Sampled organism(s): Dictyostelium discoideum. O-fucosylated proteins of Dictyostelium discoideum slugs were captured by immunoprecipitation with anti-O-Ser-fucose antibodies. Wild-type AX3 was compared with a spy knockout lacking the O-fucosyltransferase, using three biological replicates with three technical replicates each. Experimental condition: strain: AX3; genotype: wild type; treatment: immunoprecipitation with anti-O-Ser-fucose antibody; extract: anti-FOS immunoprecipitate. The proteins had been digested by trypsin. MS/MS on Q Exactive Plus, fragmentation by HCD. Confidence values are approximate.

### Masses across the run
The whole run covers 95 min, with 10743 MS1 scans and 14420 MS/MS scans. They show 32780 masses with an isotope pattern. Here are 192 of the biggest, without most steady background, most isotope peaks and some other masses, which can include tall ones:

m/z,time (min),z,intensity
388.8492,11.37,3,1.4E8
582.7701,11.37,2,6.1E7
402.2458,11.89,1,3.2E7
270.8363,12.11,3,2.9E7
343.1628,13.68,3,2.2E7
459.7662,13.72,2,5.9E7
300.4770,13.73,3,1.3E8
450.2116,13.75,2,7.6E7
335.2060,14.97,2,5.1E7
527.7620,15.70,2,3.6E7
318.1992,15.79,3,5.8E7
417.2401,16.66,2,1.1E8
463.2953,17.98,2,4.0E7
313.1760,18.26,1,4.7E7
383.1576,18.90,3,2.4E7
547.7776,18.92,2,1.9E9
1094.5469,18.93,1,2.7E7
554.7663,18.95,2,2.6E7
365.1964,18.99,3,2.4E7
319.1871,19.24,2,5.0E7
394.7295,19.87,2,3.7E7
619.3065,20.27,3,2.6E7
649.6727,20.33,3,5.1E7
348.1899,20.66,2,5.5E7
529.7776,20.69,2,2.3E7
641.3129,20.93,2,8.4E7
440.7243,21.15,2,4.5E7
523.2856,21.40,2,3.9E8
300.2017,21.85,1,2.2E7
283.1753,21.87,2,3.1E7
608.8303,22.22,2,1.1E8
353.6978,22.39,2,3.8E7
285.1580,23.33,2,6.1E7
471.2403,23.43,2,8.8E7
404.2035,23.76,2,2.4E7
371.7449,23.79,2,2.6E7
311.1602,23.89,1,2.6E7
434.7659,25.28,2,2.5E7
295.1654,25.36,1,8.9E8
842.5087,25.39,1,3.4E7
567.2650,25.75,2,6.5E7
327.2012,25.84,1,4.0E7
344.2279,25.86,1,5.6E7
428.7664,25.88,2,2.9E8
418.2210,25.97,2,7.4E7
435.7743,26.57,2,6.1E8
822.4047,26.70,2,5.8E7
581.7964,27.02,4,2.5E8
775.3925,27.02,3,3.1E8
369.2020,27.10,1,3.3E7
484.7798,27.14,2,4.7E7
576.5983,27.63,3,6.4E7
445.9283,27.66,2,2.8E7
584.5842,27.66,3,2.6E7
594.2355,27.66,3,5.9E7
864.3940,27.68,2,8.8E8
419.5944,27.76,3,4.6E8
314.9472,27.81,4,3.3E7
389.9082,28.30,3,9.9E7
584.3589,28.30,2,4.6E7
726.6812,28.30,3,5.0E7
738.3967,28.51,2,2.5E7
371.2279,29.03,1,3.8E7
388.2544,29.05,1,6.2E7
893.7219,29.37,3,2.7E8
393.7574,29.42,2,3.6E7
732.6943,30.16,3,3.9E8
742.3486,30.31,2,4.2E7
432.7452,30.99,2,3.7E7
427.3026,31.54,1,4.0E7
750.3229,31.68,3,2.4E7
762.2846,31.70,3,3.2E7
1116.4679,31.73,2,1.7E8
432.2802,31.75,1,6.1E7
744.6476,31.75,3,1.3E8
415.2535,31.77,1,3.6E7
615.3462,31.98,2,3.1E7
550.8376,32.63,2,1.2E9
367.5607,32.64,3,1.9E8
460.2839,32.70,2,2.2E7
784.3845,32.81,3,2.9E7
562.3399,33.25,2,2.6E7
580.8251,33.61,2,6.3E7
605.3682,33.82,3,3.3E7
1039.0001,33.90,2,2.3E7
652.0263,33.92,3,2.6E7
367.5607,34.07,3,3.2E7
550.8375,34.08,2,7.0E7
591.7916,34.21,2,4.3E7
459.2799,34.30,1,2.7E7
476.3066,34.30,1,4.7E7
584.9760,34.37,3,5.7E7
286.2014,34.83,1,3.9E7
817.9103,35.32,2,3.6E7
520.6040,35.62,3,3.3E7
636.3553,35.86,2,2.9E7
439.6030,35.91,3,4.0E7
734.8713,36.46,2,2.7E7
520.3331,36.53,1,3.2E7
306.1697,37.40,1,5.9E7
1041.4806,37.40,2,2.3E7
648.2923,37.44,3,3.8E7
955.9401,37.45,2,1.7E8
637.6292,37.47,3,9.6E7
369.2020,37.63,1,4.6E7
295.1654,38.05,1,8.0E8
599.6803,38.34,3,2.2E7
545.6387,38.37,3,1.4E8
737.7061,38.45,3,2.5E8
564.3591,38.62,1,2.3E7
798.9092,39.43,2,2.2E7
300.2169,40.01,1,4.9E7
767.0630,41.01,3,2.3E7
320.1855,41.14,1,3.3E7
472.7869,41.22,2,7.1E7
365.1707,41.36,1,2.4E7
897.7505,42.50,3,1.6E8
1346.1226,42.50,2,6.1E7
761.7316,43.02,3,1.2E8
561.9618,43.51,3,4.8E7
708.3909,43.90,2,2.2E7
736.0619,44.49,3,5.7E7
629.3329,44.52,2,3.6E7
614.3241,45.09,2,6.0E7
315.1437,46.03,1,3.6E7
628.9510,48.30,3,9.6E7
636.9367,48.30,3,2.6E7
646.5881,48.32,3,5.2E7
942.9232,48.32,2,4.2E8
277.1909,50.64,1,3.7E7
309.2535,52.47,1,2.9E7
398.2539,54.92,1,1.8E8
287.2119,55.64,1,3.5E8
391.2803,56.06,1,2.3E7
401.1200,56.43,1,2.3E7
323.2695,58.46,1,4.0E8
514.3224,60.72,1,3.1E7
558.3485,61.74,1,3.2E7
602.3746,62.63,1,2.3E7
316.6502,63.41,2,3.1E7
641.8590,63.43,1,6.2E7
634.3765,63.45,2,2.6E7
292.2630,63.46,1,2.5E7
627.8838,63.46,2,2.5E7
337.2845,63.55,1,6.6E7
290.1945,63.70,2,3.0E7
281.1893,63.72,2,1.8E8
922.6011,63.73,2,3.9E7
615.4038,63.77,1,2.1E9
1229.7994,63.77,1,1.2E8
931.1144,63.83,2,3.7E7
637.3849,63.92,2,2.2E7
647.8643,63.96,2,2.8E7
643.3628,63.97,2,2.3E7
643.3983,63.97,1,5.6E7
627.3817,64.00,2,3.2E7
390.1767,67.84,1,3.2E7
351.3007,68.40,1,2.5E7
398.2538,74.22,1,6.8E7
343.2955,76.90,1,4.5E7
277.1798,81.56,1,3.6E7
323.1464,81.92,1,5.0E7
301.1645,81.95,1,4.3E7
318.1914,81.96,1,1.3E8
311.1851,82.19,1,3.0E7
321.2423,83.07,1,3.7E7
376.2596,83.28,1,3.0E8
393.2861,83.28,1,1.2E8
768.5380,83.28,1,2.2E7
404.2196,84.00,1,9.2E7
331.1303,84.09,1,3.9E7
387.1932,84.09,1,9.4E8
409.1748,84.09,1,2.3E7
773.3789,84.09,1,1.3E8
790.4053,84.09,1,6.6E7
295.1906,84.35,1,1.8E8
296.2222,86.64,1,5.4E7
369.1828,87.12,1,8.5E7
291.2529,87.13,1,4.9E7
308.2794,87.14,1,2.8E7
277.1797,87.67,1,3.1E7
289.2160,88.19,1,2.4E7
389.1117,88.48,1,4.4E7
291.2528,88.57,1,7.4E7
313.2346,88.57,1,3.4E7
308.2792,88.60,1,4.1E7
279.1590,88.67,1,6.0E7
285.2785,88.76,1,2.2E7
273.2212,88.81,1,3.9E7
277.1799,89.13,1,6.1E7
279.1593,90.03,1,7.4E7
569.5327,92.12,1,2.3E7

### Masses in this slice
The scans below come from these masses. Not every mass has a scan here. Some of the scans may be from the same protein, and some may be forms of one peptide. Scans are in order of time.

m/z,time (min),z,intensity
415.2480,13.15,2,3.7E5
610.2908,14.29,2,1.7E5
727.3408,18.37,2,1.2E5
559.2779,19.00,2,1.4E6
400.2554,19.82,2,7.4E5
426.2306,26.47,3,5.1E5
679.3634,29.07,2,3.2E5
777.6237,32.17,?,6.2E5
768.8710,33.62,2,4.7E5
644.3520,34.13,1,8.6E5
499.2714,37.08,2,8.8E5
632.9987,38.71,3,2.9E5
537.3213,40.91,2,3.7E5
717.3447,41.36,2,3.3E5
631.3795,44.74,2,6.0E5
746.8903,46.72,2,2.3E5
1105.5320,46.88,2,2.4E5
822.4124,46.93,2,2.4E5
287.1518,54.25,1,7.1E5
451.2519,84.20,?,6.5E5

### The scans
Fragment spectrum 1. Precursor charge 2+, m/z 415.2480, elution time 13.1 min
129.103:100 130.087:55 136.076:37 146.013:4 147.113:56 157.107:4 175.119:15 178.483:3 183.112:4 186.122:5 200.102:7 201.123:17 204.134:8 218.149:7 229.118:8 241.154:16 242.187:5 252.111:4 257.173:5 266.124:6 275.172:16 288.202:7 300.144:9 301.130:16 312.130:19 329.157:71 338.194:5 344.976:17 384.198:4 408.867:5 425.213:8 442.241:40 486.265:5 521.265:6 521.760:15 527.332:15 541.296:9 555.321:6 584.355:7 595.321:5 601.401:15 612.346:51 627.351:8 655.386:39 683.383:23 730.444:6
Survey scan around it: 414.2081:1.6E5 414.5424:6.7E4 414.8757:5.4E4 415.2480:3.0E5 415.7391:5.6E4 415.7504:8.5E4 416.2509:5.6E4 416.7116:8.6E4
Best match: RGDIIGAK
P(correct): 0.99
Runners-up: none
Protein: Lysine--tRNA ligase (lysS, Q54TY4)
Peak annotations: 129.103 = y1-18, 130.087 = y1-17, 147.113 = y1, 201.123 = y2-17, 218.149 = y2, 229.118 = int(DI), 275.172 = y3, 312.130 = b3-17, 329.157 = b3, 425.213 = b4-17, 442.241 = b4, 527.332 = a5, 555.321 = b5, 584.355 = a6, 595.321 = b6-17, 612.346 = b6, 655.386 = a7, 683.383 = b7

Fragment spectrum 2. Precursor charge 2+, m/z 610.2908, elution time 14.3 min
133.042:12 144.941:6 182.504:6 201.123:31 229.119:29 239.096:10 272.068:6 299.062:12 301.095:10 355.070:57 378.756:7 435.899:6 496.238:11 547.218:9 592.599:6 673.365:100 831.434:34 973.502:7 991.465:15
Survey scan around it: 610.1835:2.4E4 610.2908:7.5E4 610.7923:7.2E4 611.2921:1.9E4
Best match: VEC[Carbamidomethyl]SAPQTTAR
P(correct): 0.90
Runners-up: none
Protein: Lysine--tRNA ligase (lysS, Q54TY4)
Peak annotations: 133.042 = imm. C(cam), 201.123 = a2, 229.119 = b2, 496.238 = y9^2, 547.218 = b5, 673.365 = y6, 831.434 = y8, 991.465 = y9

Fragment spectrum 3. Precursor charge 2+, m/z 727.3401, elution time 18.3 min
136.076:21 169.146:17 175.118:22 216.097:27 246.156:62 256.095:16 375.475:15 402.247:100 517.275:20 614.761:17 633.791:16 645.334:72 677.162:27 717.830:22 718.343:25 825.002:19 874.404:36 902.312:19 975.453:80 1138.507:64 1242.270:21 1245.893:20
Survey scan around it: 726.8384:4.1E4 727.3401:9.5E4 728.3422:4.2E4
Best match: VSQYTNDQDGVAR isolated at M+1
P(correct): 0.99
Runners-up: none
Protein: HAD superfamily hydrolase-like, type 3 (DDB_G0277745, Q86KT5)
Peak annotations: 136.076 = imm. Y, 175.118 = y1, 216.097 = int(SQ), 246.156 = y2, 402.247 = y4, 517.275 = y5, 633.791 = y11^2, 645.334 = y6, 717.830 = p-18^2, 874.404 = y8, 975.453 = y9, 1138.507 = y10

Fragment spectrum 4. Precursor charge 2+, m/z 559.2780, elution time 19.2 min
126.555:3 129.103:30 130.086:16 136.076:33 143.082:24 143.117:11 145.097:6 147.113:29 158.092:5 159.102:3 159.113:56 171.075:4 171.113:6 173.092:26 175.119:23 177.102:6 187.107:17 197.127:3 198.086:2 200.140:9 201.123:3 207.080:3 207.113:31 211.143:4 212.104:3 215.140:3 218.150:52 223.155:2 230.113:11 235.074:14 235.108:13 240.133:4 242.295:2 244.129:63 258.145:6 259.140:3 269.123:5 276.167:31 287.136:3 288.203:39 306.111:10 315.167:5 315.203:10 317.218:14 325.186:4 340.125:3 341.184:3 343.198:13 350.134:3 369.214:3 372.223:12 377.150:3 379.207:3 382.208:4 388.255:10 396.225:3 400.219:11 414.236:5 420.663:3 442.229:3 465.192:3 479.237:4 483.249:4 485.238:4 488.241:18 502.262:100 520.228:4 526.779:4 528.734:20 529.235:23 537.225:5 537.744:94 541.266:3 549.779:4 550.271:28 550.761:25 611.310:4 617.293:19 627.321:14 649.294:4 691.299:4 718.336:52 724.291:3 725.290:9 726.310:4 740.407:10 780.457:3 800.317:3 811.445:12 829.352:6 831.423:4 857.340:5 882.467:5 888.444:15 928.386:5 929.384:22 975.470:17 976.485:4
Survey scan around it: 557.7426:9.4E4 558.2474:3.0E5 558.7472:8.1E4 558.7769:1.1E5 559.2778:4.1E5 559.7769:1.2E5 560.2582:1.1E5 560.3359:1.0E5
Best match: AASGLTDPETR
P(correct): 0.99
Runners-up: none
Protein: Lysine--tRNA ligase (lysS, Q54TY4)
Peak annotations: 143.082 = b2, 158.092 = y1-17, 175.119 = y1, 212.104 = b3-18, 230.113 = b3, 240.133 = int(SGL-18), 258.145 = int(SGL), 259.140 = y2-17, 269.123 = b4-18, 276.167 = y2, 287.136 = b4, 372.223 = a5, 382.208 = b5-18, 400.219 = b5, 479.237 = y9-18^2, 485.238 = y4-17, 488.241 = y9^2, 502.262 = y4, 550.271 = p-18^2, 550.761 = p-17^2, 617.293 = y5, 718.336 = y6, 831.423 = y7, 888.444 = y8, 975.470 = y9
Likely also present: M[Oxidation]SAALSHDLR, charge 2, m/z 558.78; its peaks: 235.074 = b2, 288.203 = y2, 306.111 = b3, 377.150 = b4, 627.321 = y5, 740.407 = y6, 811.445 = y7, 829.352 = b8

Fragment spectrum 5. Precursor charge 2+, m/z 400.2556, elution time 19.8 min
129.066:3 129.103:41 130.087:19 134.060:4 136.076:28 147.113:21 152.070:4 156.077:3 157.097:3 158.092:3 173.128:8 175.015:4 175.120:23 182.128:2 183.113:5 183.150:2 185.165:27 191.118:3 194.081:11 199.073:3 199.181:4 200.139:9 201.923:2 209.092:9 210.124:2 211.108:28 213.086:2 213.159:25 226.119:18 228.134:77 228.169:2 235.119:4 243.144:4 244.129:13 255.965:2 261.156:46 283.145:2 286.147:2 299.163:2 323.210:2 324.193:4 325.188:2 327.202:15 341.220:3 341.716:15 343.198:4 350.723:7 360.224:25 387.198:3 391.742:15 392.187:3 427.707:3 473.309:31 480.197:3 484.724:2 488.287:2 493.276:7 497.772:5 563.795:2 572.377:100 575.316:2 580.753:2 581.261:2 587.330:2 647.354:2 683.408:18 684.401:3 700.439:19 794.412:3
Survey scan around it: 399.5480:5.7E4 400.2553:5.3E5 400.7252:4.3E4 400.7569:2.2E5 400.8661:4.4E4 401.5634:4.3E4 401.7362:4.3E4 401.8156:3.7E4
Best match: VQVLVNK
P(correct): 0.99
Runners-up: none
Protein: Lysine--tRNA ligase (lysS, Q54TY4)
Peak annotations: 129.103 = y1-18, 130.087 = y1-17, 147.113 = y1, 185.165 = int(VL-28), 200.139 = a2, 210.124 = b2-18, 211.108 = b2-17, 213.159 = int(VL), 228.134 = b2, 243.144 = y2-18, 244.129 = y2-17, 261.156 = y2, 327.202 = b3, 341.220 = int(QVL), 343.198 = y3-17, 350.723 = y6^2, 360.224 = y3, 391.742 = p-17^2, 473.309 = y4, 572.377 = y5, 683.408 = y6-17, 700.439 = y6

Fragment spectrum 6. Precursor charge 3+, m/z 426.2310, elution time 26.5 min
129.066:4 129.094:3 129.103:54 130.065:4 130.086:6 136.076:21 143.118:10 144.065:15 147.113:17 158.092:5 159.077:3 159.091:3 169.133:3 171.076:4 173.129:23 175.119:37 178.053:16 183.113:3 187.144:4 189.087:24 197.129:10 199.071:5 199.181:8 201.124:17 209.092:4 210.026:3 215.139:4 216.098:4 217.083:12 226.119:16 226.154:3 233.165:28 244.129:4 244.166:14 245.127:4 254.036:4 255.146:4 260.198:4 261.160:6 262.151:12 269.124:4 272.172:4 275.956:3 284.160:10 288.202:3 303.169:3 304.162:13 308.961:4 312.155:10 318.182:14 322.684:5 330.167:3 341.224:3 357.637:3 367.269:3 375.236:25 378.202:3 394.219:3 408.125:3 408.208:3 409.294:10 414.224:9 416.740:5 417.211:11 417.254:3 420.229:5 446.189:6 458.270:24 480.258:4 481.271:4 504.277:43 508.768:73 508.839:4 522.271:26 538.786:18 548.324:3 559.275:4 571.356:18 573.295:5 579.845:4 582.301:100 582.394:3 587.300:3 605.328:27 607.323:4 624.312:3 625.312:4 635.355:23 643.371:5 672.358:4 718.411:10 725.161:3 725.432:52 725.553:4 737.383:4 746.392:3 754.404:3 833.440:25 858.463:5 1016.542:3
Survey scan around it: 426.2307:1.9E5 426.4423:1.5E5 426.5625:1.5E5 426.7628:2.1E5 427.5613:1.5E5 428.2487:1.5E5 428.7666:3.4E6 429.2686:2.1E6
Best match: ISDKDITSLER
P(correct): 0.99
Runners-up: none
Protein: Uncharacterized protein DDB_G0279527 (DDB_G0279527, Q54WN8)
Peak annotations: 158.092 = y1-17, 173.129 = a2, 175.119 = y1, 183.113 = b2-18, 201.124 = b2, 244.129 = y4-17^2, 303.169 = y5^2, 304.162 = y2, 378.202 = b7-18^2, 420.229 = p-18^3, 446.189 = int(SDKD), 481.271 = y8^2, 504.277 = y4, 538.786 = y9^2, 559.275 = b5, 573.295 = y10-18^2, 582.301 = y10^2, 605.328 = y5, 672.358 = b6, 718.411 = y6, 833.440 = y7
Likely also present: DTLM[Oxidation]ISR, charge 2, m/z 426.22; its peaks: 217.083 = b2, 262.151 = y2, 330.167 = b3, 375.236 = y3, 522.271 = y4, 635.355 = y5

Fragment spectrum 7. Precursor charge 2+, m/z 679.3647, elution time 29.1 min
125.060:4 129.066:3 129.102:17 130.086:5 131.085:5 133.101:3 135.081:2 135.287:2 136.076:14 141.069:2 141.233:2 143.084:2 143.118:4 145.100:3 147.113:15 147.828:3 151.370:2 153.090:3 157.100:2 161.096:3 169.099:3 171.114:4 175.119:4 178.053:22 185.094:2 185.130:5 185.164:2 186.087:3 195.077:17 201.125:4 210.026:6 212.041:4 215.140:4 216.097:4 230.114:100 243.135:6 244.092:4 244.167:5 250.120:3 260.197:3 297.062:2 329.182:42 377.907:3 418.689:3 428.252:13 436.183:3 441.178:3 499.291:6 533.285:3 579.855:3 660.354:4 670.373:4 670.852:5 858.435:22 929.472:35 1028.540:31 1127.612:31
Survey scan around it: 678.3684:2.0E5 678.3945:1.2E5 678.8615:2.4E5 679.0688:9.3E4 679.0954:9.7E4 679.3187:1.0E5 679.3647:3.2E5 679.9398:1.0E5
Best match: no peptide assigned

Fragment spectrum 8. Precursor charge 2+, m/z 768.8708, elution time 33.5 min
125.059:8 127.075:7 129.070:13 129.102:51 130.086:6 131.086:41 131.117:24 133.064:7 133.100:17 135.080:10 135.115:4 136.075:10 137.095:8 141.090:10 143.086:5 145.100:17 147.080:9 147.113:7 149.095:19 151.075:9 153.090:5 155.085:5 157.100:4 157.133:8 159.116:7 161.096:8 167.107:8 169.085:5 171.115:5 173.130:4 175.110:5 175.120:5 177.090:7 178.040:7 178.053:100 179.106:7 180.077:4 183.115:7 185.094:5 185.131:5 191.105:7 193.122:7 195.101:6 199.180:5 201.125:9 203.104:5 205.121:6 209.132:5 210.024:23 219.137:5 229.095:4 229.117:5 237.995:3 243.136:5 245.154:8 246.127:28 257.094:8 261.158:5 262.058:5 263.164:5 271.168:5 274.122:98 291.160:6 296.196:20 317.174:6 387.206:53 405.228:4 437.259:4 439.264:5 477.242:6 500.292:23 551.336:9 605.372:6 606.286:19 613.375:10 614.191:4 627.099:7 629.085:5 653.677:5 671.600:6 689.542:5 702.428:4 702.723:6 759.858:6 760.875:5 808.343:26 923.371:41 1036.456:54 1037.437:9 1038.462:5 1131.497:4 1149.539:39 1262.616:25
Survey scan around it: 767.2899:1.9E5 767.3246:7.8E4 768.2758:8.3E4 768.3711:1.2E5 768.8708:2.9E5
Best match: IC[Carbamidomethyl]IIIDSDESTNR isolated at M+1
P(correct): 0.99
Runners-up: none
Protein: Uncharacterized protein (DDB_G0278883, Q54XK3)
Peak annotations: 175.120 = y1, 246.127 = a2, 274.122 = b2, 387.206 = b3, 477.242 = y4, 500.292 = b4, 606.286 = y5, 613.375 = b5, 759.858 = p-17^2, 808.343 = y7, 923.371 = y8, 1036.456 = y9, 1149.539 = y10, 1262.616 = y11

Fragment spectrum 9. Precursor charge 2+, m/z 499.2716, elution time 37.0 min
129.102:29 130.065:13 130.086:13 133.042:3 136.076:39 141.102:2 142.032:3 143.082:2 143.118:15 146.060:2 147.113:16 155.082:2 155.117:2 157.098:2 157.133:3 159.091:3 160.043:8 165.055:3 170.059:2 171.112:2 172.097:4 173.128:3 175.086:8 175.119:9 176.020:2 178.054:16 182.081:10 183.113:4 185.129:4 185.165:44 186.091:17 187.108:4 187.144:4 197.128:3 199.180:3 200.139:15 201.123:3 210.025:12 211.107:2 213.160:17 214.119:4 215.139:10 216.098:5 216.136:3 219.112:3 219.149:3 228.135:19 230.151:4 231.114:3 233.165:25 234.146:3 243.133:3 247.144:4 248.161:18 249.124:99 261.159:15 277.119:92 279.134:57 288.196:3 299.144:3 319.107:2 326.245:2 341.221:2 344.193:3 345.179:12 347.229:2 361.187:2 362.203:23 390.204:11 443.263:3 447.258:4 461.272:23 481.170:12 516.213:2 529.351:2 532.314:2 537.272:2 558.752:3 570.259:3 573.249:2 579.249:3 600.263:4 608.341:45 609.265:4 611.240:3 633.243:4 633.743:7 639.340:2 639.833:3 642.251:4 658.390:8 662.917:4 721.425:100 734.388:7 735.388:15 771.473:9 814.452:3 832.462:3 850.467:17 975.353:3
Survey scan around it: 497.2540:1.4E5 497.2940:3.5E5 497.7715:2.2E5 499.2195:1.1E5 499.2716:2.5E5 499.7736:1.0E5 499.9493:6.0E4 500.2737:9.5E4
Best match: FELFVNTK
P(correct): 0.99
Runners-up: none
Protein: Lysine--tRNA ligase (lysS, Q54TY4)
Peak annotations: 129.102 = y1-18, 130.086 = y1-17, 147.113 = y1, 214.119 = int(VN), 215.139 = int(EL-28), 216.098 = int(NT), 219.149 = int(FV-28), 230.151 = y2-18, 233.165 = int(LF-28), 243.133 = int(EL), 247.144 = int(FV), 248.161 = y2, 249.124 = a2, 261.159 = int(LF), 277.119 = b2, 344.193 = y3-18, 345.179 = y3-17, 361.187 = int(FVN), 362.203 = y3, 390.204 = b3, 443.263 = y4-18, 461.272 = y4, 537.272 = b4, 608.341 = y5, 721.425 = y6, 832.462 = y7-18, 850.467 = y7

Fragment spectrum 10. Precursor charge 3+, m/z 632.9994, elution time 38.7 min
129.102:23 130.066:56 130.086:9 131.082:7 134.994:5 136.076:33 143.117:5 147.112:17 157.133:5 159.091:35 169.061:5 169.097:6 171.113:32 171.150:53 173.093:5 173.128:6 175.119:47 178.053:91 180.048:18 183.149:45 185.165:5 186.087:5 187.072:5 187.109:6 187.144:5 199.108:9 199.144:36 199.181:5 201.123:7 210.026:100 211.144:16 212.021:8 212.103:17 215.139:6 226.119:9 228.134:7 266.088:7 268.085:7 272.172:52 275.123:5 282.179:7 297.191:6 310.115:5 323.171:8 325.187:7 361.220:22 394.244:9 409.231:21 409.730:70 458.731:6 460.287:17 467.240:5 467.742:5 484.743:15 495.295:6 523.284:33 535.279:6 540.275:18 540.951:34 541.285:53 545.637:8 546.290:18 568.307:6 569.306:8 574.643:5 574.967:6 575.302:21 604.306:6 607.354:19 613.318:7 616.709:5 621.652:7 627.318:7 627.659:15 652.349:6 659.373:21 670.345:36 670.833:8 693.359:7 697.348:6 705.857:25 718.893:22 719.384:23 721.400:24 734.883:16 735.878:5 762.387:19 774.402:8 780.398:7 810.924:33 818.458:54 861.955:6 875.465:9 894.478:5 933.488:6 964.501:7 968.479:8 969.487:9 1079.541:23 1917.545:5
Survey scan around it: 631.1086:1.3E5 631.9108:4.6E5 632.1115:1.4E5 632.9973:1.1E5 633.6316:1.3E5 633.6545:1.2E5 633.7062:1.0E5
Best match: ELLHEASLADPNFVSVR
P(correct): 0.99
Runners-up: none
Protein: Uncharacterized protein DDB_G0279527 (DDB_G0279527, Q54WN8)
Peak annotations: 175.119 = y1, 215.139 = a2, 361.220 = y3, 409.730 = y7^2, 458.731 = y8-17^2, 460.287 = y4, 467.240 = y8^2, 467.742 = y8^2 isotope, 540.275 = b10^2, 604.306 = b5-18, 607.354 = y5, 627.318 = p-17^3, 693.359 = b6, 721.400 = y6, 762.387 = b7-18, 780.398 = b7, 818.458 = y7, 861.955 = b16^2, 875.465 = b8-18, 933.488 = y8, 964.501 = b9, 1079.541 = b10

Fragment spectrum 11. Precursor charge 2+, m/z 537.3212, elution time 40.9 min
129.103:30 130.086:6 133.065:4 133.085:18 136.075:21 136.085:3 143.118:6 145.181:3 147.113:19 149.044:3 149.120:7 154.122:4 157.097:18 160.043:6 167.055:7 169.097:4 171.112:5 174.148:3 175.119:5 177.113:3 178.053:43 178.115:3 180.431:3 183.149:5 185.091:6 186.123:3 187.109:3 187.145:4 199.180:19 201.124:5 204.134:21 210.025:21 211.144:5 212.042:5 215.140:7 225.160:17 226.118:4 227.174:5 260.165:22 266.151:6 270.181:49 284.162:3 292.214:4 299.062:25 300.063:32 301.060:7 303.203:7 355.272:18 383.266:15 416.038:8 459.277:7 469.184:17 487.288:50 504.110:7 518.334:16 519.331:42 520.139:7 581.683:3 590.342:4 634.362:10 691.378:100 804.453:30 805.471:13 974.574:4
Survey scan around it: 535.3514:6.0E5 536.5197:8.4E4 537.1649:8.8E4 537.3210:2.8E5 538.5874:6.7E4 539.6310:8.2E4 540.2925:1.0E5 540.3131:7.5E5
Best match: VGLIGFPSVGK
P(correct): 0.99
Runners-up: none
Protein: Developmentally-regulated GTP-binding protein 1 homolog (drg1, Q54HP3)
Peak annotations: 129.103 = a2, 130.086 = y1-17, 143.118 = int(GL-28), 147.113 = y1, 157.097 = b2, 171.112 = int(GL), 185.091 = int(PS), 186.123 = y2-18, 187.109 = y2-17, 199.180 = int(LI-28), 204.134 = y2, 227.174 = int(LI), 266.151 = int(PSV-18), 270.181 = b3, 284.162 = int(PSV), 303.203 = y3, 355.272 = a4, 383.266 = b4, 459.277 = y9^2, 487.288 = y5, 634.362 = y6, 691.378 = y7, 974.574 = y10

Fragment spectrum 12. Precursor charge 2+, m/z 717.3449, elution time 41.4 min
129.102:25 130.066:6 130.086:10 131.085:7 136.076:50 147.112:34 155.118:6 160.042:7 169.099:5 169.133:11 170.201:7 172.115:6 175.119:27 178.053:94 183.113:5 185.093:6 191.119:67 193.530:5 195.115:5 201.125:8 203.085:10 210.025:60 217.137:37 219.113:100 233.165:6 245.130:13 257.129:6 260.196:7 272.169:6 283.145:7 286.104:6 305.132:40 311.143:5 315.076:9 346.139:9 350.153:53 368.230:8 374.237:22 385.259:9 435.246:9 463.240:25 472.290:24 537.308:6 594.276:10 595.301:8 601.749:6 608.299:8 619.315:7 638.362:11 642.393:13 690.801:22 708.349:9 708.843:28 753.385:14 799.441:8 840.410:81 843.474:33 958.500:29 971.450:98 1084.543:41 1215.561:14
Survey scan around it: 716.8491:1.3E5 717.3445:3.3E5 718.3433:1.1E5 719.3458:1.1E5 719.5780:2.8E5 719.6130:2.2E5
Best match: FAMLMSDTYNIK
P(correct): 0.99
Runners-up: none
Protein: Lysine--tRNA ligase (lysS, Q54TY4)
Peak annotations: 129.102 = y1-18, 130.086 = y1-17, 136.076 = imm. Y, 147.112 = y1, 191.119 = a2, 203.085 = int(AM), 217.137 = int(ML-28), 219.113 = b2, 245.130 = int(ML), 260.196 = y2, 350.153 = b3, 374.237 = y3, 435.246 = a4, 463.240 = b4, 537.308 = y4, 594.276 = b5, 608.299 = y10^2, 638.362 = y5, 708.349 = p-18^2, 708.843 = p-17^2, 753.385 = y6, 840.410 = y7, 971.450 = y8, 1084.543 = y9, 1215.561 = y10

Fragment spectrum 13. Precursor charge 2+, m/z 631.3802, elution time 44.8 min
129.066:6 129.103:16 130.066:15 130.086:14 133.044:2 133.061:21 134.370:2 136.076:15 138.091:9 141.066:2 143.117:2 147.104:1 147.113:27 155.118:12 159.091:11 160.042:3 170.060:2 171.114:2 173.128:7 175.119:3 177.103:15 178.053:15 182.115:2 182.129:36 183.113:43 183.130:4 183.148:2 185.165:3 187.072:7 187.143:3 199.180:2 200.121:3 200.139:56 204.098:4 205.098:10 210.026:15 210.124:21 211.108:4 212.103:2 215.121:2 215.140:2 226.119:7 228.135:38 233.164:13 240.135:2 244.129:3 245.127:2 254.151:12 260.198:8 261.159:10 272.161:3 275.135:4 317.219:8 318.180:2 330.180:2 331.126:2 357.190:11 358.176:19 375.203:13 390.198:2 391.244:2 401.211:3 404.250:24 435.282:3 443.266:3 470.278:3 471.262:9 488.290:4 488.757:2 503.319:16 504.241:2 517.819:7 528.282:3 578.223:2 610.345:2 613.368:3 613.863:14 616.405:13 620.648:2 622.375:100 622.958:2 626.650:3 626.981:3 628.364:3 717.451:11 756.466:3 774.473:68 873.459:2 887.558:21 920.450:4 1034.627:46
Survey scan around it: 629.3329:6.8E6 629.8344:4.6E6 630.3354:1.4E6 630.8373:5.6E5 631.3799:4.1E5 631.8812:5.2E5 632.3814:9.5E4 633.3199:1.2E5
Best match: QVFLGTIVSGLK
P(correct): 0.99
Runners-up: none
Protein: Uncharacterized protein (DDB_G0278883, Q54XK3)
Peak annotations: 129.103 = y1-18, 130.086 = y1-17, 143.117 = int(LG-28), 147.113 = y1, 171.114 = int(LG), 187.143 = int(TI-28), 200.139 = a2, 210.124 = b2-18, 211.108 = b2-17, 215.140 = int(TI), 226.119 = int(VSG-18), 228.135 = b2, 233.164 = int(FL-28), 244.129 = int(VSG), 254.151 = int(LGT-18), 260.198 = y2, 261.159 = int(FL), 272.161 = int(LGT), 317.219 = y3, 318.180 = int(FLG), 357.190 = b3-18, 358.176 = b3-17, 375.203 = b3, 404.250 = y4, 435.282 = y9-18^2, 470.278 = b4-18, 471.262 = b4-17, 488.290 = b4, 503.319 = y5, 517.819 = y10^2, 528.282 = b5-17, 616.405 = y6, 622.375 = p-18^2, 717.451 = y7, 756.466 = y8-18, 774.473 = y8, 887.558 = y9, 1034.627 = y10

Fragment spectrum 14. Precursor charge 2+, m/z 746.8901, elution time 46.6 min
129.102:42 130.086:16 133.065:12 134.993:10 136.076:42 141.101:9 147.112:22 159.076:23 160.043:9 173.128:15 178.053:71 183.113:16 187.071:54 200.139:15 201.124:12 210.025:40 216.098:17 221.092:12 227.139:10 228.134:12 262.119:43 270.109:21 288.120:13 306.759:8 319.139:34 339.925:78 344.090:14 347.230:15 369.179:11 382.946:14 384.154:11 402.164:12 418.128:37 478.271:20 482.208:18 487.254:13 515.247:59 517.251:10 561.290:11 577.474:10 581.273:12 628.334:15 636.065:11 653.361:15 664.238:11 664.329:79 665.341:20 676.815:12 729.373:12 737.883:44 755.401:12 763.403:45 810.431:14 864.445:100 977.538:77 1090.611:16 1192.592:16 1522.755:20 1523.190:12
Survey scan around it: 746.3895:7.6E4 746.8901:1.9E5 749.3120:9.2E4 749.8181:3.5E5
Best match: DATNLLTVGEMSLK isolated at M+1
P(correct): 0.99
Runners-up: none
Protein: Uncharacterized protein DDB_G0279527 (DDB_G0279527, Q54WN8)
Peak annotations: 129.102 = y1-18, 130.086 = y1-17, 147.112 = y1, 159.076 = a2, 173.128 = int(TV-28), 183.113 = int(TV-18), 187.071 = b2, 200.139 = int(NL-28), 201.124 = int(TV), 216.098 = int(TN), 228.134 = int(NL), 270.109 = b3-18, 288.120 = b3, 347.230 = y3, 384.154 = b4-18, 402.164 = b4, 478.271 = y4, 487.254 = a5, 515.247 = b5, 628.334 = b6, 653.361 = y12^2, 664.329 = y6, 729.373 = b7, 737.883 = p-17^2, 763.403 = y7, 810.431 = b8-18, 864.445 = y8, 977.538 = y9, 1090.611 = y10

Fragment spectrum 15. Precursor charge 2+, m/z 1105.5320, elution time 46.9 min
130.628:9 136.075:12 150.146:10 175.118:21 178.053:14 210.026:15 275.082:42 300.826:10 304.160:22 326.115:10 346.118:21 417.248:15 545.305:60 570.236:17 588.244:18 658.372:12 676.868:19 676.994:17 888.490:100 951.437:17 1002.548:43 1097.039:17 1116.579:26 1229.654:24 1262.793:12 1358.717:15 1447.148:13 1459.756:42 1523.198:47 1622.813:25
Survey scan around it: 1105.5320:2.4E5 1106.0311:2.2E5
Best match: EIC[Carbamidomethyl]NAYTELNNPFVQIER
P(correct): 0.99
Runners-up: none
Protein: Lysine--tRNA ligase (lysS, Q54TY4)
Peak annotations: 136.075 = imm. Y, 175.118 = y1, 275.082 = int(C[Carbamidomethyl]N), 304.160 = y2, 346.118 = int(C[Carbamidomethyl]NA), 417.248 = y3, 545.305 = y4, 570.236 = b5-18, 588.244 = b5, 888.490 = y7, 1002.548 = y8, 1097.039 = p-17^2, 1116.579 = y9, 1229.654 = y10, 1358.717 = y11, 1459.756 = y12, 1622.813 = y13

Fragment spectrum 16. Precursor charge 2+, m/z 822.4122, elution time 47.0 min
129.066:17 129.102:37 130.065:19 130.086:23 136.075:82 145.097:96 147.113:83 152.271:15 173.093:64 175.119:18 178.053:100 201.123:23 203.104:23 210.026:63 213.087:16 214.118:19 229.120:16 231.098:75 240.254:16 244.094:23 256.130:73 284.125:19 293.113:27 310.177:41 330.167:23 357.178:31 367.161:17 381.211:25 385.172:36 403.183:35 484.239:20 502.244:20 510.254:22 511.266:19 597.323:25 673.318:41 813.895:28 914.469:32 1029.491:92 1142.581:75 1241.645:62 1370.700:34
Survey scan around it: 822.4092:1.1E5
Best match: TATEVLDQIYEAYK
P(correct): 0.99
Runners-up: none
Protein: Uncharacterized protein DDB_G0279527 (DDB_G0279527, Q54WN8)
Peak annotations: 129.102 = y1-18, 130.086 = y1-17, 136.075 = imm. Y, 145.097 = a2, 147.113 = y1, 173.093 = b2, 201.123 = int(EV-28), 203.104 = int(TE-28), 213.087 = int(TE-18), 229.120 = int(EV), 231.098 = int(TE), 244.094 = int(DQ), 256.130 = b3-18, 293.113 = int(YE), 310.177 = y2, 330.167 = int(TEV), 357.178 = int(LDQ), 381.211 = y3, 385.172 = b4-18, 403.183 = b4, 484.239 = b5-18, 502.244 = b5, 510.254 = y4, 597.323 = b6-18, 673.318 = y5, 813.895 = p-17^2, 914.469 = y7, 1029.491 = y8, 1142.581 = y9, 1241.645 = y10, 1370.700 = y11

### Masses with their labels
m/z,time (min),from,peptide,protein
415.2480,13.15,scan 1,RGDIIGAK,lysS
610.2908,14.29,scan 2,VEC[Carbamidomethyl]SAPQTTAR,lysS
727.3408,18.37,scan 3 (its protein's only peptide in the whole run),VSQYTNDQDGVAR isolated at M+1,"HAD superfamily hydrolase-like, type 3 (Q86KT5) (rests on one peptide)"
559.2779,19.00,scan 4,AASGLTDPETR,lysS
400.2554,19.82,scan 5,VQVLVNK,lysS
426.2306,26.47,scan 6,ISDKDITSLER,DDB_G0279527
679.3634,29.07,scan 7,unknown,-
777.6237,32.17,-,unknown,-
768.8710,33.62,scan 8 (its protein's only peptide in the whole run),IC[Carbamidomethyl]IIIDSDESTNR isolated at M+1,Uncharacterized protein (Q54XK3) (rests on one peptide)
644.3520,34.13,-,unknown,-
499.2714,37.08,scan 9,FELFVNTK,lysS
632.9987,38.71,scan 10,ELLHEASLADPNFVSVR,DDB_G0279527
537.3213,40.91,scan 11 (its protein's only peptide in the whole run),VGLIGFPSVGK,drg1 (rests on one peptide)
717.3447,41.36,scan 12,FAMLMSDTYNIK,lysS
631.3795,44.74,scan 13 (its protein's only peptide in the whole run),QVFLGTIVSGLK,Uncharacterized protein (Q54XK3) (rests on one peptide)
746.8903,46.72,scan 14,DATNLLTVGEMSLK isolated at M+1,DDB_G0279527
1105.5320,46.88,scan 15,EIC[Carbamidomethyl]NAYTELNNPFVQIER,lysS
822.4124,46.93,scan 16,TATEVLDQIYEAYK,DDB_G0279527
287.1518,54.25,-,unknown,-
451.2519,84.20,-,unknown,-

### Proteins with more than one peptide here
- Scans 1, 2, 4, 5, 9, 12 and 15: 7 peptides of Lysine--tRNA ligase (lysS, Q54TY4). These scans cover residues 108-114, 133-140, 171-181, 385-395, 439-464 and 507-518 of its 551 residues.
- Scans 6, 10, 14 and 16: 4 peptides of Uncharacterized protein DDB_G0279527 (DDB_G0279527, Q54WN8). These scans cover residues 460-473, 719-732, 1056-1066 and 1160-1176 of its 1233 residues.
- Scans 8 and 13: 2 peptides of Uncharacterized protein (DDB_G0278883, Q54XK3). These scans cover residues 80-92 and 197-208 of its 224 residues.